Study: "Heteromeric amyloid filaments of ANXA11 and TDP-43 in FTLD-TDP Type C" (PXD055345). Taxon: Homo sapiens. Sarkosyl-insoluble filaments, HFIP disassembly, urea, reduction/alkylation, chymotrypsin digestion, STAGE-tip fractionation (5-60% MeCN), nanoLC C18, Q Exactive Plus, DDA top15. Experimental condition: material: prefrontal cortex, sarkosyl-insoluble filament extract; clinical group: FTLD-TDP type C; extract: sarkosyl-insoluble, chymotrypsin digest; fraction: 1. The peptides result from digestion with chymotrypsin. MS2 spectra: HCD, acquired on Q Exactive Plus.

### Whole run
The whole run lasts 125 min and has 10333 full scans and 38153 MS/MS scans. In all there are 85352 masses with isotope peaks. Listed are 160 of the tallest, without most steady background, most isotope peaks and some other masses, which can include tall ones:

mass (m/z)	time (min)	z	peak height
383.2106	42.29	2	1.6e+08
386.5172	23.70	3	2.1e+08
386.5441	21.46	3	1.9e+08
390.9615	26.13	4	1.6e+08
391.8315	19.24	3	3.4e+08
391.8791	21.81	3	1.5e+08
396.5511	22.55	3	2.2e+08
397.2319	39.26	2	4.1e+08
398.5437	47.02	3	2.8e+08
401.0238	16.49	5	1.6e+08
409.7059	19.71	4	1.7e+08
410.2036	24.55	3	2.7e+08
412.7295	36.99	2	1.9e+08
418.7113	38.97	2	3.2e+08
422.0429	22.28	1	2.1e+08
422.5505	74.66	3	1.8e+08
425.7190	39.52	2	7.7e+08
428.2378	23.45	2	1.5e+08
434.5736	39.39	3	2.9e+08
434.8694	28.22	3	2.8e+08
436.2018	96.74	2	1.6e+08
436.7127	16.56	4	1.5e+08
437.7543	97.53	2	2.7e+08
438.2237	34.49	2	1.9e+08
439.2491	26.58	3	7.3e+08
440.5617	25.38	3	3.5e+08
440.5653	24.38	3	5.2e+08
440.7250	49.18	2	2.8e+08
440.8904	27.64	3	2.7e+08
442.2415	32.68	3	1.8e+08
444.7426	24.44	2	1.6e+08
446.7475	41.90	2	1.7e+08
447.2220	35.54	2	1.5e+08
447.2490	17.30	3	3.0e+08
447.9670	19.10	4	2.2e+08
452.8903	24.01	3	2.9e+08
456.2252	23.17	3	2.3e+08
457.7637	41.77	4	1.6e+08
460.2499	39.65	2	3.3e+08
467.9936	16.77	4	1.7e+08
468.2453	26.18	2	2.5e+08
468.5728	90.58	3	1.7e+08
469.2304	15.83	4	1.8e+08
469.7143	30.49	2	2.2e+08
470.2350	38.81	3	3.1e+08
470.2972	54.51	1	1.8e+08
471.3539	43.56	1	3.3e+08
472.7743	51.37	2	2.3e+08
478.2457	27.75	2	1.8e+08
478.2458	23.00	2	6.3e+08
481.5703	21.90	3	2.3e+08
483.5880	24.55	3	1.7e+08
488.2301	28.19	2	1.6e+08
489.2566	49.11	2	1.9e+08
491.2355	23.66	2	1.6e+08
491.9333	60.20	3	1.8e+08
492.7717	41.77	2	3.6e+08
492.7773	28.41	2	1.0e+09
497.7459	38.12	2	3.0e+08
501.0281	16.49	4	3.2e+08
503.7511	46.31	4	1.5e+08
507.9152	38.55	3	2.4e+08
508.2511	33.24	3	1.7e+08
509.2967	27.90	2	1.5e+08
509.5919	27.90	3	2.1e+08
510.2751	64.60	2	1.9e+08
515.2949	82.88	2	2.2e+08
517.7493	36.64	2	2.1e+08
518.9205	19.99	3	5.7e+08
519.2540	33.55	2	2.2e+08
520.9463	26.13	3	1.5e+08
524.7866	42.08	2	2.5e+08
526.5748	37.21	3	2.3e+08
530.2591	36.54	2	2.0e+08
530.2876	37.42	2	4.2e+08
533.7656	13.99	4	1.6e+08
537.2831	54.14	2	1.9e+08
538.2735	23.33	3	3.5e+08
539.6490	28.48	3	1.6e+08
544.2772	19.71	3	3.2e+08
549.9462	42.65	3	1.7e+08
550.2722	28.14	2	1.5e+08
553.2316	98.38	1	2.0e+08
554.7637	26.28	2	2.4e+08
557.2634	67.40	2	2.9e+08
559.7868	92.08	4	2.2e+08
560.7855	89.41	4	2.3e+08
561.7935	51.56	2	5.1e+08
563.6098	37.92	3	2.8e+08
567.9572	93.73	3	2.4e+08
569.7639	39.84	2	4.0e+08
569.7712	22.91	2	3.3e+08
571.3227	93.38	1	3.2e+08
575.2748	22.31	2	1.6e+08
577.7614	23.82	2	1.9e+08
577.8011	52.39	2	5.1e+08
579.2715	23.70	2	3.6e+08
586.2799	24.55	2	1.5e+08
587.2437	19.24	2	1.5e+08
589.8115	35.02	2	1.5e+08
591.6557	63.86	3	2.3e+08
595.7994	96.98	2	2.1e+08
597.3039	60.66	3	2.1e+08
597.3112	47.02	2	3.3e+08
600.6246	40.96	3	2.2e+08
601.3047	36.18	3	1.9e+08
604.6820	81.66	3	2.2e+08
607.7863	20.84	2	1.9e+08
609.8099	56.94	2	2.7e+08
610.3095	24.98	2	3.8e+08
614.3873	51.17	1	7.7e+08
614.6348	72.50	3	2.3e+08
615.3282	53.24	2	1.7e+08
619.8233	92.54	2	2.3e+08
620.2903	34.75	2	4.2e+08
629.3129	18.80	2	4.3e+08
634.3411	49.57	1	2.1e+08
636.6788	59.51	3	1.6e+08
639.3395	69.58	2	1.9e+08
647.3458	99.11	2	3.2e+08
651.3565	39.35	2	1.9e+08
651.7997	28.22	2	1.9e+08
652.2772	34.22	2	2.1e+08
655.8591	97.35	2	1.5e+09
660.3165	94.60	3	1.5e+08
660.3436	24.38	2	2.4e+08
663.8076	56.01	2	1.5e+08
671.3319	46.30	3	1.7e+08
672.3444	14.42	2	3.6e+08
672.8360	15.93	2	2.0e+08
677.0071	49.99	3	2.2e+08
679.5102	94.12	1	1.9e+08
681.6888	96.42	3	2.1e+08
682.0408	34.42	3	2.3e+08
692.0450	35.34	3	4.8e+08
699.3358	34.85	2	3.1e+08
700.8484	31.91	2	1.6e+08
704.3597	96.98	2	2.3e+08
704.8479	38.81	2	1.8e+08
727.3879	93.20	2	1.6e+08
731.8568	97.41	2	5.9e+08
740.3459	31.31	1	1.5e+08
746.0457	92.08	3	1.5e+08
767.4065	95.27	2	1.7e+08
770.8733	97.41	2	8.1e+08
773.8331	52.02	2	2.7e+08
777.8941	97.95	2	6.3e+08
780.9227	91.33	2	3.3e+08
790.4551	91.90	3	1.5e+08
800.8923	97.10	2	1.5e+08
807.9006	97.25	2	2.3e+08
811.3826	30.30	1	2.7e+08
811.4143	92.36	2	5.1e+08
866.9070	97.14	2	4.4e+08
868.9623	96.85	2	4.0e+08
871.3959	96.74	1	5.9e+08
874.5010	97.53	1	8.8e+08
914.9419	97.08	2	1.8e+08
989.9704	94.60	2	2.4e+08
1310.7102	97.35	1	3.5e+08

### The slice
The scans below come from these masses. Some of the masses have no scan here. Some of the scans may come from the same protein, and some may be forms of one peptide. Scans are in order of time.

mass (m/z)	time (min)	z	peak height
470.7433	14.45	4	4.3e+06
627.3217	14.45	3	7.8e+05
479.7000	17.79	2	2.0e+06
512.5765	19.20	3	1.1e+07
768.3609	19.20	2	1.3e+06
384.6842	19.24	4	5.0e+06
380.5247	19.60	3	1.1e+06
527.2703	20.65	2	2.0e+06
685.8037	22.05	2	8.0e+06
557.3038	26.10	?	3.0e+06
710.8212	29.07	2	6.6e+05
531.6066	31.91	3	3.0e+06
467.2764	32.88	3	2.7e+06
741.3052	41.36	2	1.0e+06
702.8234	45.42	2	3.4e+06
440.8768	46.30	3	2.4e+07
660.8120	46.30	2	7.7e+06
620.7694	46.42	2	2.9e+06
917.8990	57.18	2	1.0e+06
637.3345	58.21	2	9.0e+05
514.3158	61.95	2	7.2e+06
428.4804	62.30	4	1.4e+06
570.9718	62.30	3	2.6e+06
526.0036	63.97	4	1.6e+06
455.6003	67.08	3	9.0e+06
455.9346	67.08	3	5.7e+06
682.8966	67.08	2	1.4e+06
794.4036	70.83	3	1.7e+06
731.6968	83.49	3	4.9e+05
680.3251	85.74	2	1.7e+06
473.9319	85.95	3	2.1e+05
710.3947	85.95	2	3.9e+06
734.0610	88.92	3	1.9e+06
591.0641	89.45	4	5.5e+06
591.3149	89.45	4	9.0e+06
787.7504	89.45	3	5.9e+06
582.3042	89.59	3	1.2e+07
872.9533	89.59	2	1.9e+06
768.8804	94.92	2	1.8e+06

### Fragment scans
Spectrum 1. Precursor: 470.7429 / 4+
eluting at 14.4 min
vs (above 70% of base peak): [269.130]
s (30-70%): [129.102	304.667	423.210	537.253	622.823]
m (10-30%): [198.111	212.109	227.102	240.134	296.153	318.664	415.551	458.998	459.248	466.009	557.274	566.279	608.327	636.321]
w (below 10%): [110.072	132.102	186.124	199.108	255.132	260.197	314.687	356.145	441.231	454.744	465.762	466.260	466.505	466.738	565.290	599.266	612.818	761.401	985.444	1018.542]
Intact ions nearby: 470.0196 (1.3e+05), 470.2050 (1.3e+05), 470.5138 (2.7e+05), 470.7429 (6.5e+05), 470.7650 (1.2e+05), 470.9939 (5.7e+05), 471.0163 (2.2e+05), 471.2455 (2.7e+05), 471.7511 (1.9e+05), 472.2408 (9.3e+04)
Likeliest peptide: REHNVPEEKDEKEKL
Assignment confidence: 99%
Protein: Syntaxin-binding protein 5 (STXBP5, Q5T5C0)
Annotation: 269.13: b4++, 622.82: y10++, 537.25: b4, 423.21: b3, 318.66: b5++, 636.32: b5, 227.10: PE internal, 415.55: y10+++, 608.33: a5, 212.11: b3++, 199.11: PE-CO internal, 260.20: y2, 356.15: PEE internal, 314.69: y5-H2O++, 110.07: imm. H, 565.29: y9-H2O++, 761.40: y6, 1018.54: y8, 599.27: PEEKD internal, 132.10: y1

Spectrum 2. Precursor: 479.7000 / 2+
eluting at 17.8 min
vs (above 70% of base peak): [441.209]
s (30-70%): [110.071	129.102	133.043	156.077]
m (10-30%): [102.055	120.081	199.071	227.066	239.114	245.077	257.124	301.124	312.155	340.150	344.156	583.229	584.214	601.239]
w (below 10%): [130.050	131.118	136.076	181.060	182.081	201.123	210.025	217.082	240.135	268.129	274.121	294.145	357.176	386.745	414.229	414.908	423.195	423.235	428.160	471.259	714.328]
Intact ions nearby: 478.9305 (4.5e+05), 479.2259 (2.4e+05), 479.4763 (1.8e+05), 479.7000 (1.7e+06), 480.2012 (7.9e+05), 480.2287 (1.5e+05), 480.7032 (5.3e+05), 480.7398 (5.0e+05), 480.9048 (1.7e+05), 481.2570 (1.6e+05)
Likeliest peptide: EDIC(+57.02)PSTH
Assignment confidence: 99%
Protein: Eukaryotic translation initiation factor 5A-1 (EIF5A, P63241) (or a close relative)
Annotation: 441.21: y4, 133.04: imm. C(cam), 156.08: y1, 110.07: imm. H, 601.24: y5, 245.08: b2, 257.12: y2, 227.07: b2-H2O, 344.16: y3, 239.11: y2-H2O, 102.06: a1, 340.15: b3-H2O, 301.12: y5++, 583.23: y5-H2O, 217.08: a2, 274.12: IC(+57.02) internal, 423.20: y4-H2O, 714.33: y6

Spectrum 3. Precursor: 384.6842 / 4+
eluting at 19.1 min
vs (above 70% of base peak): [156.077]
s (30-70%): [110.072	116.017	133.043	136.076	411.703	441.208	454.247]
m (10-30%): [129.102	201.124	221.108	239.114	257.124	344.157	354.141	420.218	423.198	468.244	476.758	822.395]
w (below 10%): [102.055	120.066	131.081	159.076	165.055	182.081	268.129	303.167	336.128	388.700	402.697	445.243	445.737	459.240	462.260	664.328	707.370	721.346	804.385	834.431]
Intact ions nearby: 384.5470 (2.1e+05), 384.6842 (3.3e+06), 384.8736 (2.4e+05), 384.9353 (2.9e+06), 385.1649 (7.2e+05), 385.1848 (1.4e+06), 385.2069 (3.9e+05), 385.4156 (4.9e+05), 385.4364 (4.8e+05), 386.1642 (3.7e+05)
Relative to scan 2, the neutral mass is about 577.32 Da heavier. Shared peaks include scan 2's y1, y2, y3 and y4. Shifted by that mass: that scan's b2 to 822.40 (b7 here).
Likeliest peptide: TGKKYEDIC(+57.02)PSTH
Assignment confidence: 99%
Protein: Eukaryotic translation initiation factor 5A-1 (EIF5A, P63241) (or a close relative)
Annotation: 156.08: y1, 441.21: y4, 411.70: b7++, 133.04: imm. C(cam), 110.07: imm. H, 136.08: imm. Y, 468.24: b8++, 257.12: y2, 822.40: b7, 344.16: y3, 239.11: y2-H2O, 221.11: y4++, 423.20: y4-H2O, 402.70: b7-H2O++, 707.37: b6, 159.08: b2, 459.24: b8-H2O++, 804.39: b7-H2O, 102.06: imm. E, 131.08: a2

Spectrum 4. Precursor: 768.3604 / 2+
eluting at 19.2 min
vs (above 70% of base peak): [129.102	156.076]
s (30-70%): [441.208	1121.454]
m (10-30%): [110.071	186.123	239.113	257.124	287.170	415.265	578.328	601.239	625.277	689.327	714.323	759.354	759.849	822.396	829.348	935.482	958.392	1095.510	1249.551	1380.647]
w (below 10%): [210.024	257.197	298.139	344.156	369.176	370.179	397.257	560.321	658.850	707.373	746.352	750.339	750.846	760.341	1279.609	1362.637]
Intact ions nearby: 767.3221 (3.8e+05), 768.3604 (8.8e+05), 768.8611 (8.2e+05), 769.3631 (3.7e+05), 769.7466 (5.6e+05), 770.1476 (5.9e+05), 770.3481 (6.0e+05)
The same neutral mass as scan 3, in a different charge state and at about the same time. Shared peaks include scan 3's b6, b7, y1, y2, y3 and y4.
Likeliest peptide: TGKKYEDIC(+57.02)PSTH
Assignment confidence: 99%
Protein: Eukaryotic translation initiation factor 5A-1 (EIF5A, P63241) (or a close relative)
Annotation: 156.08: y1, 441.21: y4, 1121.45: y9, 110.07: imm. H, 759.85: parent-NH3++, 759.35: parent-H2O++, 601.24: y5, 1249.55: y10, 257.12: y2, 1095.51: b9, 186.12: GK internal, 958.39: y8, 287.17: b3, 935.48: b8, 415.27: b4, 714.32: y6, 829.35: y7, 578.33: b5, 1380.65: b12, 689.33: y11++, 625.28: y10++, 822.40: b7, 239.11: y2-H2O, 257.20: KK internal, 707.37: b6, 344.16: y3, 397.26: b4-H2O, 1362.64: b12-H2O, 560.32: b5-H2O

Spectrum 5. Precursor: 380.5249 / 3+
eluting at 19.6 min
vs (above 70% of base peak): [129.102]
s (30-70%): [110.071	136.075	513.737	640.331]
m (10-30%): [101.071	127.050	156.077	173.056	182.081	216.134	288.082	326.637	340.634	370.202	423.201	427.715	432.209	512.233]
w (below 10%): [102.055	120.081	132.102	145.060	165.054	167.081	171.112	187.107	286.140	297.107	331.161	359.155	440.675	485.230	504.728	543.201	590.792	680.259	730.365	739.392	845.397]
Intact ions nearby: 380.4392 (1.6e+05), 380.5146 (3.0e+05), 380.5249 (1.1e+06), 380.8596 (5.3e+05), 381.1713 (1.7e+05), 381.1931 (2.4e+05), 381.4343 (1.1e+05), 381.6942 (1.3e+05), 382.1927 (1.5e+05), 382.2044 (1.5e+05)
Likeliest peptide: LGDDVKSKDY
Assignment confidence: 99%
Protein: Bifunctional UDP-N-acetylglucosamine 2-epimerase/N-acetylmannosamine kinase (GNE, Q9Y223)
Annotation: 136.08: imm. Y, 513.74: y9++, 640.33: y5, 288.08: GDD internal, 182.08: y1, 370.20: y6++, 512.23: y4, 427.72: y7++, 485.23: y8++, 171.11: b2, 297.11: y2, 739.39: y6, 331.16: SKD internal, 286.14: b3

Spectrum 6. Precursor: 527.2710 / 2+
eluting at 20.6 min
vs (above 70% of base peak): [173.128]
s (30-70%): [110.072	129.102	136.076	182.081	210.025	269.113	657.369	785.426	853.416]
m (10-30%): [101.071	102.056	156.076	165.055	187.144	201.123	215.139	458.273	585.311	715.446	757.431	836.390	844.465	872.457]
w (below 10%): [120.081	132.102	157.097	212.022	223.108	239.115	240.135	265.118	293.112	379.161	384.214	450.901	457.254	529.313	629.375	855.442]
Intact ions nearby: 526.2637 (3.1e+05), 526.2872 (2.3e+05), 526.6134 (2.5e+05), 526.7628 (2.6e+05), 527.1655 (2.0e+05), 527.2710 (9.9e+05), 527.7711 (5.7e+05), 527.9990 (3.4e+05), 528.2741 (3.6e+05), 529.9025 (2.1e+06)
Likeliest peptide: SLTRAQQSY
Assignment confidence: 99%
Protein: Ubiquitin-conjugating enzyme E2 Q1 (UBE2Q1, Q7Z7E8)
Annotation: 173.13: a2, 182.08: y1, 136.08: imm. Y, 785.43: b7, 657.37: b6, 269.11: y2, 853.42: y7, 201.12: b2, 187.14: LT-CO internal, 872.46: b8, 757.43: a7, 101.07: imm. Q, 836.39: y7-NH3, 215.14: LT internal, 844.47: a8, 458.27: b4, 629.38: a6, 384.21: b7-H2O++, 379.16: y3-H2O, 529.31: b5, 457.25: TRAQ internal

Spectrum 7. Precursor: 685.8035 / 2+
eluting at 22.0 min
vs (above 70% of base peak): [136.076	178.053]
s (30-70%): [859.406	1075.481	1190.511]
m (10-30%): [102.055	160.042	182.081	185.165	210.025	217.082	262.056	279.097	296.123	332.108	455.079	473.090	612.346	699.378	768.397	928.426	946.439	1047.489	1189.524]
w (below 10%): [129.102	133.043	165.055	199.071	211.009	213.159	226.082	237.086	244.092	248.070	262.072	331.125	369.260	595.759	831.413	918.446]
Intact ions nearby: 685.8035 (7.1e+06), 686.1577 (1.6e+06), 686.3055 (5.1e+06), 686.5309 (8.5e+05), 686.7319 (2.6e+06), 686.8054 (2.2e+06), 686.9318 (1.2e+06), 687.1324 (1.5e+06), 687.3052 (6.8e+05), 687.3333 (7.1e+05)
Likeliest peptide: VLRNESC(+57.02)SENY
Assignment confidence: 99%
Protein: ATP-dependent 6-phosphofructokinase, platelet type (PFKP, Q01813)
Annotation: 136.08: imm. Y, 1075.48: b9, 859.41: b7, 279.10: y2-NH3, 296.12: y2, 182.08: y1, 699.38: b6, 946.44: b8, 612.35: b5, 1047.49: a9, 1189.52: b10, 185.17: a2, 217.08: ES internal, 102.06: imm. E, 928.43: b8-H2O, 918.45: a8, 369.26: b3, 244.09: NE internal, 831.41: a7, 133.04: imm. C(cam), 199.07: ES-H2O internal, 331.13: NES internal, 248.07: SC(+57.02) internal, 226.08: NE-H2O internal, 213.16: b2

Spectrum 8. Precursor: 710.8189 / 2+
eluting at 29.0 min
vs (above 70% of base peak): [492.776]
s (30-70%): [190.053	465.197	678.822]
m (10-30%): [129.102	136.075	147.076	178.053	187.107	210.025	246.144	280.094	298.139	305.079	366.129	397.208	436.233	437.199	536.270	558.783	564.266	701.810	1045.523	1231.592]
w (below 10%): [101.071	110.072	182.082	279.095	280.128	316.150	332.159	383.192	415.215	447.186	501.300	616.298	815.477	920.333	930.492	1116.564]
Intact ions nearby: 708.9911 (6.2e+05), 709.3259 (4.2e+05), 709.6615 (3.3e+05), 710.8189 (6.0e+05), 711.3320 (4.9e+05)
Likeliest peptide: (+42.01)-M(+15.99)DADDSRAPKGSL
Assignment confidence: 99%
Protein: ATP-dependent 6-phosphofructokinase, platelet type (PFKP, Q01813)
Annotation: 678.82: parent-CH4SO++, 190.05: b1, 305.08: b2, 1231.59: y12, 558.78: y11++, 701.81: parent-H2O++, 1045.52: y10, 815.48: y8, 501.30: y5, 930.49: y9, 920.33: b8, 616.30: y12++, 1116.56: y11

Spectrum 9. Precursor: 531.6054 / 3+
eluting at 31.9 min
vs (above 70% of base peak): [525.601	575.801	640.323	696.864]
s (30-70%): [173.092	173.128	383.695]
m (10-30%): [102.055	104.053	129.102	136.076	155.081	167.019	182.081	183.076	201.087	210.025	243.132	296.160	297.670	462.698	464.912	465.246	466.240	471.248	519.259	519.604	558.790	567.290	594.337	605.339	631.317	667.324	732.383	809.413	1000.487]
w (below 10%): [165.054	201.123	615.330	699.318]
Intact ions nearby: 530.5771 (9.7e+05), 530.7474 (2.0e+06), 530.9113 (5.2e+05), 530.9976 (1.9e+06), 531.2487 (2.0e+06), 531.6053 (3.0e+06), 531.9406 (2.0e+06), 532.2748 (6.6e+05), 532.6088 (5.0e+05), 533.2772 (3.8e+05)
Likeliest peptide: EALELRDGDKQRY
Assignment confidence: 99%
Protein: Gamma-enolase (ENO2, P09104)
Annotation: 525.60: parent-H2O+++, 640.32: y10++, 696.86: y11++, 575.80: y9++, 383.70: y6++, 173.09: a2, 136.08: imm. Y, 809.41: b7-H2O, 102.06: a1, 594.34: y4, 732.38: y12++, 631.32: y10-H2O++, 466.24: y3, 201.09: b2, 519.26: y8++, 465.25: y11+++ 13C, 182.08: y1, 464.91: y11+++, 183.08: b2-H2O, 296.16: b3-H2O, 567.29: y9-NH3++, 297.67: y4++, 243.13: LE internal

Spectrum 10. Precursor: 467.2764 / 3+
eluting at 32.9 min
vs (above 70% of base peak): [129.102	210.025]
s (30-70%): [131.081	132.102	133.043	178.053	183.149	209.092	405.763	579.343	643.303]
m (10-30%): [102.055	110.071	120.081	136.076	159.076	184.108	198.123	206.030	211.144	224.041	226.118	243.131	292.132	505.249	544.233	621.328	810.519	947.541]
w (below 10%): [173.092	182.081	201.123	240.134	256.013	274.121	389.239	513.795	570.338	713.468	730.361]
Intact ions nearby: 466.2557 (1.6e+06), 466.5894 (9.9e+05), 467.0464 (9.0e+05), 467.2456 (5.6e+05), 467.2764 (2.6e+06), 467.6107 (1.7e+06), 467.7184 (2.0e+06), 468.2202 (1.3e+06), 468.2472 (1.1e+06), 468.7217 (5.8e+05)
Likeliest peptide: NKPITSEKIKEL
Assignment confidence: 90%
Protein: ATP-dependent 6-phosphofructokinase, platelet type (PFKP, Q01813)
Annotation: 132.10: y1, 579.34: y10++, 226.12: b2-NH3, 947.54: y8, 243.13: y2-H2O, 102.06: imm. E, 389.24: y3, 570.34: b10++

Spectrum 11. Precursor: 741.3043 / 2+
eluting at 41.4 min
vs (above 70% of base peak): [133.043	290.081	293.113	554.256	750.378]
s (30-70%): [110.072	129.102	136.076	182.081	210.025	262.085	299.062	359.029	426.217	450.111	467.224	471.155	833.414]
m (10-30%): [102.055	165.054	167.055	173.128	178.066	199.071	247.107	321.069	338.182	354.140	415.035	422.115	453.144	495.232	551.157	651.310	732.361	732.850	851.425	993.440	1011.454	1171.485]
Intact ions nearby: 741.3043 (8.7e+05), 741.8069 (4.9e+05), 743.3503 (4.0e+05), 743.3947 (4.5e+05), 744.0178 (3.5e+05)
Likeliest peptide: SIHESPVTC(+57.02)C(+57.02)EY
Assignment confidence: 99%
Protein: Syntaxin-binding protein 5 (STXBP5, Q5T5C0)
Annotation: 554.26: b5, 750.38: b7, 133.04: imm. C(cam), 290.08: C(+57.02)E internal, 293.11: y2-H2O, 182.08: y1, 467.22: b4, 262.09: TC(+57.02) internal, 136.08: imm. Y, 833.41: b8-H2O, 471.16: y3, 426.22: b8++, 110.07: imm. H, 450.11: C(+57.02)C(+57.02)E internal, 851.43: b8, 321.07: C(+57.02)C(+57.02) internal, 338.18: b3, 102.06: imm. E, 1011.45: b9, 173.13: a2, 732.36: b7-H2O, 453.14: y3-H2O, 551.16: TC(+57.02)C(+57.02)E internal, 1171.49: b10, 651.31: b6, 354.14: HES internal, 422.12: TC(+57.02)C(+57.02) internal, 993.44: b9-H2O

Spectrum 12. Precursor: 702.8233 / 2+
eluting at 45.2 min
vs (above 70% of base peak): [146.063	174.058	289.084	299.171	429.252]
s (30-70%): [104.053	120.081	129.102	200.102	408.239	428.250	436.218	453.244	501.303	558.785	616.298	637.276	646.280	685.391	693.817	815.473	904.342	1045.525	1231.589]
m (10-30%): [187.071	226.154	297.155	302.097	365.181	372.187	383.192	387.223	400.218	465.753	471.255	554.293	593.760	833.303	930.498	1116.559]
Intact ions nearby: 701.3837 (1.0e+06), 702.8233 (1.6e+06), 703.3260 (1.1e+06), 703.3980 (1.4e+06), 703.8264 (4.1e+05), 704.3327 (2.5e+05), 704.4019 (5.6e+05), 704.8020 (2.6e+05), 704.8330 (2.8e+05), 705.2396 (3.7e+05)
Against scan 8, the neutral mass is about 15.99 Da lighter. Shared peaks include that scan's y5, y8, y9, y10, y11, y11++, y12 and y12++. Shifted by that mass: that scan's b1 to 174.06, b2 to 289.08, b8 to 904.34.
Likeliest peptide: (+42.01)-MDADDSRAPKGSL
Assignment confidence: 99%
Protein: ATP-dependent 6-phosphofructokinase, platelet type (PFKP, Q01813)
Annotation: 289.08: b2, 174.06: b1, 146.06: a1, 904.34: b8, 558.79: y11++, 1045.53: y10, 616.30: y12++, 815.47: y8, 1231.59: y12, 501.30: y5, 408.24: y8++, 693.82: parent-H2O++, 637.28: b12++, 104.05: imm. M, 226.15: PK internal, 465.75: y9++, 1116.56: y11, 593.76: b11++, 187.07: DA internal, 833.30: b7, 302.10: DAD internal, 387.22: y4-NH3, 930.50: y9

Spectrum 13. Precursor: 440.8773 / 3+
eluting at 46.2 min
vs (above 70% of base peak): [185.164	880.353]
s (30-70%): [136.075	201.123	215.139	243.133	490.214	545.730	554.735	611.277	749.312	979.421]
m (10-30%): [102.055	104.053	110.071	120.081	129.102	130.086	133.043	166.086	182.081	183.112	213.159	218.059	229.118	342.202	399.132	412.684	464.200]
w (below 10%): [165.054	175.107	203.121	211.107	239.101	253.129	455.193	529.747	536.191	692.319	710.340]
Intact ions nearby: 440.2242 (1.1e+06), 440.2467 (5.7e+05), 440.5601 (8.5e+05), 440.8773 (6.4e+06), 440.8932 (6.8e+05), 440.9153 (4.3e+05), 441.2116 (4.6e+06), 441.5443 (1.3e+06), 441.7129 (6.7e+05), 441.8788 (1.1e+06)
Likeliest peptide: VLEVMGRHC(+57.02)GY
Assignment confidence: 99%
Protein: ATP-dependent 6-phosphofructokinase, platelet type (PFKP, Q01813) (or a close relative)
Annotation: 185.16: a2, 880.35: y7, 201.12: EV-CO internal, 749.31: y6, 243.13: LE internal, 545.73: y9-H2O++, 554.74: y9++, 490.21: y8++, 979.42: y8, 215.14: LE-CO internal, 611.28: y10++, 136.08: imm. Y, 110.07: imm. H, 229.12: EV internal, 213.16: b2, 104.05: imm. M, 133.04: imm. C(cam), 399.13: y3, 182.08: y1, 102.06: imm. E, 218.06: C(+57.02)G internal, 342.20: b3, 536.19: y4, 239.10: y2, 211.11: EV-H2O internal

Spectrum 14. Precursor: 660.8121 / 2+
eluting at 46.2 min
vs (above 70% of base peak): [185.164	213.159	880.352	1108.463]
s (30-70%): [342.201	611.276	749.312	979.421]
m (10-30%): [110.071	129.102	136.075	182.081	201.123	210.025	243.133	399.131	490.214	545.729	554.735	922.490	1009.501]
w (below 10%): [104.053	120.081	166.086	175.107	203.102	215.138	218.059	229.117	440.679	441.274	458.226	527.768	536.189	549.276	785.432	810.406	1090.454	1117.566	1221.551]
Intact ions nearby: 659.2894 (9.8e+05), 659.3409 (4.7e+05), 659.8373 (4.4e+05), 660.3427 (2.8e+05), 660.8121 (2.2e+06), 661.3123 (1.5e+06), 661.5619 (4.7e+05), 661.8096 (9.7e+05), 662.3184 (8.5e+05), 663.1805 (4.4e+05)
The same neutral mass as scan 13, at another charge and at about the same time. Recurring here: that scan's y3, y4, y6, y7, y8, y8++, y9++ and y10++.
Likeliest peptide: VLEVMGRHC(+57.02)GY
Assignment confidence: 99%
Protein: ATP-dependent 6-phosphofructokinase, platelet type (PFKP, Q01813) (or a close relative)
Annotation: 185.16: a2, 880.35: y7, 1108.46: y9, 213.16: b2, 342.20: b3, 979.42: y8, 749.31: y6, 611.28: y10++, 554.74: y9++, 490.21: y8++, 136.08: imm. Y, 243.13: LE internal, 545.73: y9-H2O++, 201.12: EV-CO internal, 182.08: y1, 399.13: y3, 110.07: imm. H, 922.49: b8, 1090.45: y9-H2O, 785.43: b7, 536.19: y4, 440.68: y7++, 104.05: imm. M, 1221.55: y10, 441.27: b4, 218.06: C(+57.02)G internal, 229.12: EV internal, 215.14: LE-CO internal

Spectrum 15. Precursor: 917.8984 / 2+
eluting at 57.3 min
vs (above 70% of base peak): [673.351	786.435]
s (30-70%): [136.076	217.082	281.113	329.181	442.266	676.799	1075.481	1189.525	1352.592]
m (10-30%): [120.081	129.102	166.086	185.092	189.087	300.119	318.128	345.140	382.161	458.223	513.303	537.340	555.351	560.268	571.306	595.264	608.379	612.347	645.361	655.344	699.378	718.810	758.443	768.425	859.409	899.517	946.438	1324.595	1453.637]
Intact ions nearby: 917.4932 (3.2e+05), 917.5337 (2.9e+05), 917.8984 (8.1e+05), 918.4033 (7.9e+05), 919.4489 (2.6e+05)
Against scan 7, this peptide measures about 464.19 Da heavier. The peaks in common include scan 7's b5, b6, b7, b8, b9 and b10.
Likeliest peptide: VLRNESC(+57.02)SENYTTDF
Assignment confidence: 99%
Protein: ATP-dependent 6-phosphofructokinase, platelet type (PFKP, Q01813)
Annotation: 1189.53: b10, 217.08: ES internal, 1352.59: b11, 281.11: y2, 136.08: imm. Y, 1075.48: b9, 676.80: b11++, 1324.60: a11, 166.09: y1, 595.26: b10++, 859.41: b7, 1453.64: b12, 120.08: imm. F, 612.35: b5, 699.38: b6, 946.44: b8, 318.13: TTD internal, 300.12: TTD-H2O internal, 718.81: b12-NH3++, 189.09: ES-CO internal, 382.16: y3

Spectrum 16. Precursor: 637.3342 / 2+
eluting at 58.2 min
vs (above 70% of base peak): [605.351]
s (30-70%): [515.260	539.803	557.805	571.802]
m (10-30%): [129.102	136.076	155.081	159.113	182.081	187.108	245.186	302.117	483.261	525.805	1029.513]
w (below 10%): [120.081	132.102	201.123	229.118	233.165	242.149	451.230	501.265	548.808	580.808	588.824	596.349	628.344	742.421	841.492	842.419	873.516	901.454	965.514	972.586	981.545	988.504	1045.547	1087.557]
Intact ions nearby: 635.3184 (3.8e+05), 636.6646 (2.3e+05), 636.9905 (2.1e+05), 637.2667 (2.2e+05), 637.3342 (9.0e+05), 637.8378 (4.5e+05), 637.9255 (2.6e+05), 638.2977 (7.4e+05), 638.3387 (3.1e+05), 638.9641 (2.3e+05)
Likeliest peptide: SVVEQEKLDNL
Assignment confidence: 90%
Protein: Gamma-enolase (ENO2, P09104)
Annotation: 159.11: a2, 187.11: b2, 229.12: y2-NH3, 988.50: y8, 842.42: y7-NH3, 1087.56: y9, 132.10: y1

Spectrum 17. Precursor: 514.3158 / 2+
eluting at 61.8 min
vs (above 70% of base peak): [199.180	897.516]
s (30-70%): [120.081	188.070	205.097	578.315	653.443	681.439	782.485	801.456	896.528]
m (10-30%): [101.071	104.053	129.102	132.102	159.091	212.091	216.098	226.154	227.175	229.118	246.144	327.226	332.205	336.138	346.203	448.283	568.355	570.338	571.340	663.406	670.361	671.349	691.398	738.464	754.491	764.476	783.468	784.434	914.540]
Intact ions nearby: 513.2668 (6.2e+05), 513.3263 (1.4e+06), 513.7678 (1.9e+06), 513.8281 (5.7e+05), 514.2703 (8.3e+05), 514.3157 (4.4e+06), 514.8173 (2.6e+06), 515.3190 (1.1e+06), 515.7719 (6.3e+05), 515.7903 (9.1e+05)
Likeliest peptide: LLQRGITNL
Assignment confidence: 99%
Protein: ATP-dependent 6-phosphofructokinase, platelet type (PFKP, Q01813)
Annotation: 897.52: y8-NH3, 199.18: a2, 801.46: y7, 681.44: b6, 896.53: b8, 782.49: b7, 653.44: a6, 132.10: y1, 784.43: y7-NH3, 229.12: y2-NH3, 216.10: TN internal, 227.18: b2, 246.14: y2, 764.48: b7-H2O, 914.54: y8, 754.49: a7, 568.36: b5, 101.07: imm. Q

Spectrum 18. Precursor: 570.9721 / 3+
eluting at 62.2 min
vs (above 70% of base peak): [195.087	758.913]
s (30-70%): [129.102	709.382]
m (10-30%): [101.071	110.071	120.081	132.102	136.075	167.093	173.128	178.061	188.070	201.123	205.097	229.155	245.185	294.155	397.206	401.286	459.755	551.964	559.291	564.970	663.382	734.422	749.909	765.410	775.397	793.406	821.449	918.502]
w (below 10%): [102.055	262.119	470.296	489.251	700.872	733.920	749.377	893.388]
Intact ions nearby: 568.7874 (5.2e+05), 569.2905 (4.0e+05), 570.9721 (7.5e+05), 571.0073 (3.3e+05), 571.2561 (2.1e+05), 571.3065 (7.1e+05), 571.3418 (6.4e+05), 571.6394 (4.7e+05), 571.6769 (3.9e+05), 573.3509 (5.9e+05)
Likeliest peptide: GHVQRGGTPSAFDRIL
Assignment confidence: 99%
Protein: ATP-dependent 6-phosphofructokinase, platelet type (PFKP, Q01813) (or a close relative)
Annotation: 758.91: y14++, 195.09: b2, 709.38: y13++, 459.76: y8++, 821.45: y7, 734.42: y6, 918.50: y8, 167.09: a2, 397.21: b8++, 793.41: b8, 120.08: imm. F, 663.38: y5, 110.07: imm. H, 132.10: y1, 294.16: b3, 551.96: y15+++, 101.07: imm. Q, 765.41: a8, 401.29: y3, 564.97: parent-H2O+++, 775.40: b8-H2O, 749.91: y14-H2O++, 245.19: y2, 489.25: b10++, 700.87: y13-NH3++

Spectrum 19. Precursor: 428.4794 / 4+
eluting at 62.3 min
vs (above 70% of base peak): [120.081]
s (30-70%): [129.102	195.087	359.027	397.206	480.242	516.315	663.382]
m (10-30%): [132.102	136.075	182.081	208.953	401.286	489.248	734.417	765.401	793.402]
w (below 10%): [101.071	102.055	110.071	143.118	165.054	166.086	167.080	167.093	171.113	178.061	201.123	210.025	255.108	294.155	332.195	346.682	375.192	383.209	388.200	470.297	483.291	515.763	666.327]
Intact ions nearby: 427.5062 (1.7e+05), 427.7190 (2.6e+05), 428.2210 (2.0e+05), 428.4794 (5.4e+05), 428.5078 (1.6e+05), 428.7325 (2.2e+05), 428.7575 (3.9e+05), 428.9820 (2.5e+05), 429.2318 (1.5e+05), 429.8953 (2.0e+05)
Same neutral mass as scan 18, at another charge and at about the same time. The peaks in common include that scan's b3, b8, b8++, b10++, y1, y3, y5 and y6.
Likeliest peptide: GHVQRGGTPSAFDRIL
Assignment confidence: 99%
Protein: ATP-dependent 6-phosphofructokinase, platelet type (PFKP, Q01813) (or a close relative)
Annotation: 120.08: imm. F, 516.32: y4, 397.21: b8++, 663.38: y5, 195.09: b2, 480.24: b10-H2O++, 132.10: y1, 489.25: b10++, 401.29: y3, 734.42: y6, 793.40: b8, 388.20: b8-H2O++, 110.07: imm. H, 294.16: b3, 332.20: y5++, 101.07: imm. Q, 346.68: b7++, 167.09: a2, 515.76: b11-H2O++

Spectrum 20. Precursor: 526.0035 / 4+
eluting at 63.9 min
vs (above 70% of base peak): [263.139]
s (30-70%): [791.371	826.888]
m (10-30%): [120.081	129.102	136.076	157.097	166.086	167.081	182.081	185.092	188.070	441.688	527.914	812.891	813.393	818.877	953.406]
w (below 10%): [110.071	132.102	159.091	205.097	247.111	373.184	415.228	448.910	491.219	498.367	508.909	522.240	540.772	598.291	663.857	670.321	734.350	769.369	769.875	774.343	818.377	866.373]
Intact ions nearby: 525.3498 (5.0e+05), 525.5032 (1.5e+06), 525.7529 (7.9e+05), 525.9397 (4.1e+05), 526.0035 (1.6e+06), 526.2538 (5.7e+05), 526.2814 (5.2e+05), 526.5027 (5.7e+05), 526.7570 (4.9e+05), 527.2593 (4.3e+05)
Likeliest peptide: DC(+57.02)RKNVLGHMQQGGAPSPF selected as M+2
Assignment confidence: 90%
Protein: ATP-dependent 6-phosphofructokinase, platelet type (PFKP, Q01813)
Annotation: 263.14: y2, 826.89: b15++, 791.37: b14++, 157.10: PS-CO internal, 120.08: imm. F, 185.09: PS internal, 166.09: y1, 527.91: b14+++, 167.08: PS-H2O internal, 818.88: b15-NH3++ 13C, 508.91: b13+++, 734.35: b12++, 670.32: b11++, 818.38: b15-NH3++, 110.07: imm. H, 540.77: b9++

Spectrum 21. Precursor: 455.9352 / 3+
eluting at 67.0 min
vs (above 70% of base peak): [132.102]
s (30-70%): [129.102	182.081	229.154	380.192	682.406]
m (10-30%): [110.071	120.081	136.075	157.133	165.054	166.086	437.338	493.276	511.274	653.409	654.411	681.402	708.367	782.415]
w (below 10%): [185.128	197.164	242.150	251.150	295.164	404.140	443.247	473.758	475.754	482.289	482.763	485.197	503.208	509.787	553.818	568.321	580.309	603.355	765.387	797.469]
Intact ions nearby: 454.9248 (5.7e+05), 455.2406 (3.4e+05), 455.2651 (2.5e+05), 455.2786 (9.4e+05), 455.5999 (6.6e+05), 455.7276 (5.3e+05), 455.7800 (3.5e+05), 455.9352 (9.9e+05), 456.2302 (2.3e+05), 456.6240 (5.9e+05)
Likeliest peptide: LEHLSGAGKAIGVL selected as M+1
Assignment confidence: 99%
Protein: ATP-dependent 6-phosphofructokinase, platelet type (PFKP, Q01813)
Annotation: 132.10: y1, 380.19: b3, 110.07: imm. H, 493.28: b4, 708.37: b7, 765.39: b8, 482.76: b10++, 580.31: b5, 242.15: AIG internal, 473.76: b10-H2O++

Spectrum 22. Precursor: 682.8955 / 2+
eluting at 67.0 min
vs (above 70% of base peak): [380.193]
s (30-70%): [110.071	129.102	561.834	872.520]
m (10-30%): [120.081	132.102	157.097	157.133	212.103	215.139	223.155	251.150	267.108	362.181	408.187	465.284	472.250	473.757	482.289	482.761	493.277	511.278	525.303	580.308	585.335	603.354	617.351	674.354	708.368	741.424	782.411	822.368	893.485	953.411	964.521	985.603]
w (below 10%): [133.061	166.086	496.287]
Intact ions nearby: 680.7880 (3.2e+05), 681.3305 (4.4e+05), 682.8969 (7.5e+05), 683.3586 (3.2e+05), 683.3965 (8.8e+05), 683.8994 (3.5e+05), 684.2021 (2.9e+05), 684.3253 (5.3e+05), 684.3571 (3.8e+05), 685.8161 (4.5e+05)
Likeliest peptide: LEHLSGAGKAIGVL
Assignment confidence: 99%
Protein: ATP-dependent 6-phosphofructokinase, platelet type (PFKP, Q01813)
Annotation: 380.19: b3, 129.10: GV-CO internal, 110.07: imm. H, 872.52: y10, 561.83: y12++, 493.28: b4, 251.15: HL internal, 223.16: HL-CO internal, 482.76: b10++, 708.37: b7, 580.31: b5, 985.60: y11, 157.10: GV internal, 617.35: b13++, 465.28: a4, 132.10: y1, 362.18: b3-H2O, 215.14: a2, 267.11: EH internal, 893.49: b9, 473.76: b10-H2O++, 964.52: b10

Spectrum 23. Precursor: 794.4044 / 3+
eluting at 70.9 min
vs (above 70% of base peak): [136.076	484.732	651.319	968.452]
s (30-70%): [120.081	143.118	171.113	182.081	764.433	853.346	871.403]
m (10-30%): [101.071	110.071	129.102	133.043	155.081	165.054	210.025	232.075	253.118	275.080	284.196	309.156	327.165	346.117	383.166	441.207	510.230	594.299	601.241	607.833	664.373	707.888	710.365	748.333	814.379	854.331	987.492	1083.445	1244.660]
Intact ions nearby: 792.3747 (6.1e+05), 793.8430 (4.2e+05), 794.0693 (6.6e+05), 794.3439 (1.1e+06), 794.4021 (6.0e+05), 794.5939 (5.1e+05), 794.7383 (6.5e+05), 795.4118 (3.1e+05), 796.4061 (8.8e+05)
Likeliest peptide: AVIC(+57.02)SEKQAKVISLPTQNC(+57.02)AY selected as M+1
Assignment confidence: 90%
Protein: Syntaxin-binding protein 5 (STXBP5, Q5T5C0)
Annotation: 136.08: imm. Y, 182.08: y1, 171.11: b2, 764.43: b14++, 853.35: y7, 143.12: a2, 441.21: PTQN internal, 253.12: y2, 987.49: b9, 133.04: imm. C(cam), 327.17: PTQ internal, 284.20: b3, 707.89: b13++, 664.37: b12++, 601.24: PTQNC(+57.02) internal, 101.07: imm. Q, 607.83: b11++, 309.16: PTQ-H2O internal, 346.12: NC(+57.02)A internal

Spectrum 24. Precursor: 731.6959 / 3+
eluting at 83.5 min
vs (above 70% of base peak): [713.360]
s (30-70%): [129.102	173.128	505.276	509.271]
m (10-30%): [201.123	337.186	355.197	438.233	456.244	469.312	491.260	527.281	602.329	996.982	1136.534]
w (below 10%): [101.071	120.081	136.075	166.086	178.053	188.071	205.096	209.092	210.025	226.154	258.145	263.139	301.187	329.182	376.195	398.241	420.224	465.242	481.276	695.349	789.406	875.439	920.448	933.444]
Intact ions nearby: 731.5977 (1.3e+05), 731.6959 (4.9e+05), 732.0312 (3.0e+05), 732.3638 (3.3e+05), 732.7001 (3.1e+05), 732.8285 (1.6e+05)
Likeliest peptide: SIGADTALNTITDTC(+57.02)DRIKQ
Assignment confidence: 90%
Protein: ATP-dependent 6-phosphofructokinase, platelet type (PFKP, Q01813)
Annotation: 173.13: a2, 996.98: y18++, 201.12: b2, 1136.53: y9, 258.15: b3, 301.19: a4, 875.44: y15++, 920.45: y7, 101.07: imm. Q, 329.18: b4, 789.41: y13++

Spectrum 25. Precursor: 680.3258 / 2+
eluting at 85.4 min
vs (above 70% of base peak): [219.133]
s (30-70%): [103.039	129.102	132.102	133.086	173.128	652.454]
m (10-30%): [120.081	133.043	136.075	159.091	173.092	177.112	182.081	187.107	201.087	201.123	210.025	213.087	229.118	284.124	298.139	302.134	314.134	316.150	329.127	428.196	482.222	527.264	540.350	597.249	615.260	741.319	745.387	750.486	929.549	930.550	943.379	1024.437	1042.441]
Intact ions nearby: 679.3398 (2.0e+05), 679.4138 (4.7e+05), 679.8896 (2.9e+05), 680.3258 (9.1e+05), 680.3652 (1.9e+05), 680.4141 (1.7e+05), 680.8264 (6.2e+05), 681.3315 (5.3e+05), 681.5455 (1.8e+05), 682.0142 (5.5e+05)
Likeliest peptide: EATPDTPAC(+57.02)VVSL
Assignment confidence: 99%
Protein: ATP-dependent 6-phosphofructokinase, platelet type (PFKP, Q01813)
Annotation: 219.13: y2, 132.10: y1, 314.13: TPD internal, 428.20: PAC(+57.02)V internal, 597.25: b6-H2O, 527.26: PAC(+57.02)VV internal, 201.09: b2, 284.12: b3-H2O, 201.12: y2-H2O, 329.13: PAC(+57.02) internal, 1042.44: b10, 943.38: b9, 1024.44: b10-H2O, 133.04: imm. C(cam), 482.22: PDTPA internal, 745.39: y7, 302.13: b3, 615.26: b6, 173.09: a2

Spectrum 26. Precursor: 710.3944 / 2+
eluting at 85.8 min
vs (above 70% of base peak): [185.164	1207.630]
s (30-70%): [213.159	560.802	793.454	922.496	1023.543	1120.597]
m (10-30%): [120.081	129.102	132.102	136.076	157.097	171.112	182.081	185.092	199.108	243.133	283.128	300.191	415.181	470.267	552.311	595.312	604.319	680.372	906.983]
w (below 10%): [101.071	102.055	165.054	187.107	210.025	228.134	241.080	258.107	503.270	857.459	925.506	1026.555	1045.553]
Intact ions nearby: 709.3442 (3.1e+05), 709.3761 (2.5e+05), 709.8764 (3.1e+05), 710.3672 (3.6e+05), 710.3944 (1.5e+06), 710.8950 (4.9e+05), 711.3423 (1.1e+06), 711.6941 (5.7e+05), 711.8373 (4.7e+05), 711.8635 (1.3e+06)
Likeliest peptide: LVSPTEIQRLTY
Assignment confidence: 99%
Protein: Syntaxin-binding protein 5 (STXBP5, Q5T5C0) (or a close relative)
Annotation: 185.16: a2, 1207.63: y10, 213.16: b2, 1120.60: y9, 560.80: y9++, 793.45: y6, 922.50: y7, 1023.54: y8, 680.37: y5, 300.19: b3, 182.08: y1, 552.31: y4, 136.08: imm. Y, 283.13: y2, 604.32: y10++, 157.10: SP-CO internal, 171.11: PT-CO internal, 185.09: SP internal, 595.31: y10-H2O++, 243.13: EI internal, 199.11: PT internal, 415.18: SPTE internal, 187.11: VS internal, 503.27: y8-H2O++, 102.06: imm. E, 101.07: imm. Q

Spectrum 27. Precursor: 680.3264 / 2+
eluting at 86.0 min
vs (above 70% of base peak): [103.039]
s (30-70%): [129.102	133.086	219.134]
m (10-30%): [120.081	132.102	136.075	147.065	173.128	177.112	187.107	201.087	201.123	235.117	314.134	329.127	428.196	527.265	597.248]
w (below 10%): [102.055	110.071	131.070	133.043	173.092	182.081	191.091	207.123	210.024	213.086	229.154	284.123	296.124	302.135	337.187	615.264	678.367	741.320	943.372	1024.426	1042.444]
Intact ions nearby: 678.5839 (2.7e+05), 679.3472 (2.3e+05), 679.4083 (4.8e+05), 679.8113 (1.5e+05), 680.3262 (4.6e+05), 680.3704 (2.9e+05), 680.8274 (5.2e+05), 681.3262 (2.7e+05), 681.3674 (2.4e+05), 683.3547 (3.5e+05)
Same precursor as scan 25. Recurring here: scan 25's b2, b3, b6, b9, b10, y1 and y2.
Likeliest peptide: EATPDTPAC(+57.02)VVSL
Assignment confidence: 99%
Protein: ATP-dependent 6-phosphofructokinase, platelet type (PFKP, Q01813)
Annotation: 219.13: y2, 132.10: y1, 314.13: TPD internal, 428.20: PAC(+57.02)V internal, 597.25: b6-H2O, 329.13: PAC(+57.02) internal, 201.12: y2-H2O, 201.09: b2, 527.27: PAC(+57.02)VV internal, 284.12: b3-H2O, 133.04: imm. C(cam), 1042.44: b10, 943.37: b9, 173.09: a2, 302.14: b3, 296.12: TPD-H2O internal, 1024.43: b10-H2O, 102.06: a1, 615.26: b6

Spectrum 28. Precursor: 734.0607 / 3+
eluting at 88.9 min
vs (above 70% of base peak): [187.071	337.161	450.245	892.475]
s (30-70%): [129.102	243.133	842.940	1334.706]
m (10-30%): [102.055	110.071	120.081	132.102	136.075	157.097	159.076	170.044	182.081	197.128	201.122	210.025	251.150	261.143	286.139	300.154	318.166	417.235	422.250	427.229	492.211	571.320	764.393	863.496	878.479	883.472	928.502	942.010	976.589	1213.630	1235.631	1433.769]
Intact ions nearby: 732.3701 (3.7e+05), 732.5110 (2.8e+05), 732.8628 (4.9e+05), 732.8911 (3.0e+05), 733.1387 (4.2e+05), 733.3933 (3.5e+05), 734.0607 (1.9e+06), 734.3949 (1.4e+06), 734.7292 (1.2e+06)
Likeliest peptide: AQHIPGPGGIEGVKGAASGVVGEL
Assignment confidence: 90%
Protein: Syntaxin-binding protein 5 (STXBP5, Q5T5C0)
Annotation: 450.25: b4, 337.16: b3, 187.07: EG internal, 892.48: b20++, 842.94: b19++, 243.13: y2-H2O, 129.10: GV-CO internal, 159.08: AS internal, 110.07: imm. H, 286.14: EGV internal, 102.06: imm. E, 132.10: y1, 1213.63: b13, 422.25: a4, 318.17: y3, 157.10: GV internal, 251.15: HI internal, 942.01: b21++, 300.15: y3-H2O, 417.24: y4, 928.50: b10, 883.47: b20-H2O++, 261.14: y2

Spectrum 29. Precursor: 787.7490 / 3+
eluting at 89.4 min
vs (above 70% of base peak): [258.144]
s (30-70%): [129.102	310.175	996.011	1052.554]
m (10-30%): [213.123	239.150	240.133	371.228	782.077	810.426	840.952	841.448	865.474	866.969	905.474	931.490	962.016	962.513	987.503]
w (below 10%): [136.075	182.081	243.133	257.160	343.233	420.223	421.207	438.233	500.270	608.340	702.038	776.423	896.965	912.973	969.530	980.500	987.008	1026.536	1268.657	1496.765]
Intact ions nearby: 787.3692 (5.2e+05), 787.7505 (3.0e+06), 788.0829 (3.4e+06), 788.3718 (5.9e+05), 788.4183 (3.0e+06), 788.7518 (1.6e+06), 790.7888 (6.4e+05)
Likeliest peptide: SGLLEELARNGQIDKEAVQKY
Assignment confidence: 99%
Protein: ATP-dependent 6-phosphofructokinase, platelet type (PFKP, Q01813)
Annotation: 258.14: b3, 996.01: y17++, 310.18: y2, 1052.55: y18++, 931.49: y16++, 240.13: b3-H2O, 962.51: b18++, 866.97: y15++, 371.23: b4, 987.50: y17-NH3++, 810.43: y14++, 782.08: parent-NH3+++, 865.47: y7, 1026.54: b19++, 980.50: y8, 421.21: y3-NH3, 702.04: y18+++, 1268.66: b12, 438.23: y3, 243.13: LE internal, 1496.77: b14, 500.27: b5, 343.23: a4, 257.16: QK internal, 182.08: y1, 969.53: b9, 420.22: y3-H2O, 136.08: imm. Y, 912.97: b17++, 608.34: y5, 987.01: y17-H2O++

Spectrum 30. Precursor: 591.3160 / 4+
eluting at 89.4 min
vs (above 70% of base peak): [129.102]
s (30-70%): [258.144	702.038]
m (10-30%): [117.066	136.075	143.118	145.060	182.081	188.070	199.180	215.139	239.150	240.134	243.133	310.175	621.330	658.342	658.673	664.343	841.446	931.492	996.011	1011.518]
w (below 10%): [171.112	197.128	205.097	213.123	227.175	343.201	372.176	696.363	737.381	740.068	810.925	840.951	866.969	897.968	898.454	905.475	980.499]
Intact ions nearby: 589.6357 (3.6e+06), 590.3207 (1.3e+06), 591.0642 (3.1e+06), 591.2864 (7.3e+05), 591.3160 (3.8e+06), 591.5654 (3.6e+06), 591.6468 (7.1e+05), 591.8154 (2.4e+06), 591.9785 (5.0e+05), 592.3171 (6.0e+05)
Likeliest peptide: SGLLEELARNGQIDKEAVQKY selected as M+1
Assignment confidence: 90%
Protein: ATP-dependent 6-phosphofructokinase, platelet type (PFKP, Q01813)
Annotation: 258.14: b3, 702.04: y18+++, 664.34: y17+++, 310.18: y2, 215.14: LE-CO internal, 240.13: b3-H2O, 243.13: LE internal, 199.18: LL-CO internal, 145.06: b2, 117.07: a2, 143.12: GL-CO internal, 931.49: y16++, 996.01: y17++, 182.08: y1, 136.08: imm. Y, 621.33: y16+++, 171.11: GL internal, 227.18: LL internal, 372.18: LEE internal, 866.97: y15++, 980.50: y8, 737.38: y6

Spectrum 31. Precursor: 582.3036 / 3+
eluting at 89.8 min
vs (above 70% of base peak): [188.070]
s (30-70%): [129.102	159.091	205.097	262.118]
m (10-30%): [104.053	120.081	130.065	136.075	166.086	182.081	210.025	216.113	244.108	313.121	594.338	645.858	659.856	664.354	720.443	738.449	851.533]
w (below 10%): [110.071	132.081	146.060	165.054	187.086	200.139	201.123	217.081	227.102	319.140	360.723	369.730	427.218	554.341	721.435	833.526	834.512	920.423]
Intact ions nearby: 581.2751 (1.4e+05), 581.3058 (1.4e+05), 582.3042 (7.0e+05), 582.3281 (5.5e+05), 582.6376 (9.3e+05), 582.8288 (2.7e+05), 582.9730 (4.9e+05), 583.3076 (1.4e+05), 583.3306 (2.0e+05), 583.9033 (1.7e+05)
Likeliest peptide: AKGQIKEIGWTDVGGW
Assignment confidence: 90%
Protein: ATP-dependent 6-phosphofructokinase, platelet type (PFKP, Q01813)
Annotation: 205.10: y1, 159.09: imm. W, 262.12: y2, 120.08: b3-H2O++, 664.35: b12++, 244.11: y2-H2O, 200.14: b2, 187.09: y1-H2O, 319.14: y3

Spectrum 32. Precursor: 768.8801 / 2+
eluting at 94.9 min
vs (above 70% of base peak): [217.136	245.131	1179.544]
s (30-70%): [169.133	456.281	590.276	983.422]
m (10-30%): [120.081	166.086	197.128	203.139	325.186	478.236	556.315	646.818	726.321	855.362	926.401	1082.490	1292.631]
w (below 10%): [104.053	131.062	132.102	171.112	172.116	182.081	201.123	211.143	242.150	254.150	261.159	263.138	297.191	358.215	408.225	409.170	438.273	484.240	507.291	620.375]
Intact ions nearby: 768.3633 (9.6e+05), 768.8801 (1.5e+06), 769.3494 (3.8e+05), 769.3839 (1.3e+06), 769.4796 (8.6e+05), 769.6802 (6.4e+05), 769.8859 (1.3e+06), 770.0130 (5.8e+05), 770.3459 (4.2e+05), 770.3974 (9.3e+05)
Likeliest peptide: MILPVGAESFRDAM
Assignment confidence: 99%
Protein: Gamma-enolase (ENO2, P09104)
Annotation: 1179.54: y11, 245.13: b2, 217.14: a2, 983.42: y9, 590.28: y11++, 169.13: PV-CO internal, 325.19: PVGA internal, 197.13: PV internal, 1082.49: y10, 646.82: y12++, 726.32: y6, 855.36: y7, 120.08: imm. F, 1292.63: y12, 926.40: y8, 358.22: b3, 254.15: PVG internal, 211.14: LP internal, 104.05: imm. M

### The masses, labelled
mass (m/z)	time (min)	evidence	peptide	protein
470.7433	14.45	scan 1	REHNVPEEKDEKEKL	STXBP5
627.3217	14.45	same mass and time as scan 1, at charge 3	REHNVPEEKDEKEKL	STXBP5
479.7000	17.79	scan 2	EDIC(+57.02)PSTH	EIF5A (or a close relative)
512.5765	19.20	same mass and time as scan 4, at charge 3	TGKKYEDIC(+57.02)PSTH	EIF5A (or a close relative)
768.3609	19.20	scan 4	TGKKYEDIC(+57.02)PSTH	EIF5A (or a close relative)
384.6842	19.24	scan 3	TGKKYEDIC(+57.02)PSTH	EIF5A (or a close relative)
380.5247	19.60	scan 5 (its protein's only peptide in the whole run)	LGDDVKSKDY	GNE (rests on one peptide)
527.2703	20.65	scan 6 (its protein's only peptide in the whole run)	SLTRAQQSY	UBE2Q1 (rests on one peptide)
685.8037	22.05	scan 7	VLRNESC(+57.02)SENY	PFKP
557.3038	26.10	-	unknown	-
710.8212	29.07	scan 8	(+42.01)-M(+15.99)DADDSRAPKGSL	PFKP
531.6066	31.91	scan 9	EALELRDGDKQRY	ENO2
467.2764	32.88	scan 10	NKPITSEKIKEL	PFKP
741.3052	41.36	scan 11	SIHESPVTC(+57.02)C(+57.02)EY	STXBP5
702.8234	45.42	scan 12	(+42.01)-MDADDSRAPKGSL	PFKP
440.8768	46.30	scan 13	VLEVMGRHC(+57.02)GY	PFKP (or a close relative)
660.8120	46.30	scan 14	VLEVMGRHC(+57.02)GY	PFKP (or a close relative)
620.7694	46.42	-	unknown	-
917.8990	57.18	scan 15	VLRNESC(+57.02)SENYTTDF	PFKP
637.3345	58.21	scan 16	SVVEQEKLDNL	ENO2
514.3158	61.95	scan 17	LLQRGITNL	PFKP
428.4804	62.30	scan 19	GHVQRGGTPSAFDRIL	PFKP (or a close relative)
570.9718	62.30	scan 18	GHVQRGGTPSAFDRIL	PFKP (or a close relative)
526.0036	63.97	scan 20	DC(+57.02)RKNVLGHMQQGGAPSPF selected as M+2	PFKP
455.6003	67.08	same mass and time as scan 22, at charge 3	LEHLSGAGKAIGVL	PFKP
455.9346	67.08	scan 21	LEHLSGAGKAIGVL selected as M+1	PFKP
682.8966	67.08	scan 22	LEHLSGAGKAIGVL	PFKP
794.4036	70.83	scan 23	AVIC(+57.02)SEKQAKVISLPTQNC(+57.02)AY selected as M+1	STXBP5
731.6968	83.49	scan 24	SIGADTALNTITDTC(+57.02)DRIKQ	PFKP
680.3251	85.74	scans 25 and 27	EATPDTPAC(+57.02)VVSL	PFKP
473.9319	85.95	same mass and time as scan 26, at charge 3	LVSPTEIQRLTY	STXBP5 (or a close relative)
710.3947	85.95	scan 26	LVSPTEIQRLTY	STXBP5 (or a close relative)
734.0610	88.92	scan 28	AQHIPGPGGIEGVKGAASGVVGEL	STXBP5
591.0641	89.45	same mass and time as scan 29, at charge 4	SGLLEELARNGQIDKEAVQKY	PFKP
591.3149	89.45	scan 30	SGLLEELARNGQIDKEAVQKY selected as M+1	PFKP
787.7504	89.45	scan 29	SGLLEELARNGQIDKEAVQKY	PFKP
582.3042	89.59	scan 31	AKGQIKEIGWTDVGGW	PFKP
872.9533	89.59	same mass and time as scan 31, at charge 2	AKGQIKEIGWTDVGGW	PFKP
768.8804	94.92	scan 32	MILPVGAESFRDAM	ENO2

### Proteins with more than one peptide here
- Scans 1, 11, 23, 26 and 28: 5 peptides of Syntaxin-binding protein 5 (STXBP5, Q5T5C0). These scans cover residues 393-404, 879-893, 915-935, 1007-1018 and 1078-1101 of its 1151 residues. 1 of the peptides could also come from a close relative.
- Scans 2, 3 and 4: 2 peptides of Eukaryotic translation initiation factor 5A-1 (EIF5A, P63241). These scans cover residues 65-77 of its 154 residues. Each could also come from a close relative.
- Scans 7, 8, 10, 12, 13, 14, 15, 17, 18, 19, 20, 21, 22, 24, 25, 27, 29, 30 and 31: 13 peptides of ATP-dependent 6-phosphofructokinase, platelet type (PFKP, Q01813). These scans cover residues 1-13, 17-30, 114-122, 142-162, 213-223, 280-291, 306-321, 335-347, 454-469, 549-568, 635-649 and 663-681 of its 784 residues. 2 of the peptides could also come from a close relative.
- Scans 9, 16 and 32: 3 peptides of Gamma-enolase (ENO2, P09104). These scans cover residues 45-57, 83-93 and 169-182 of its 434 residues.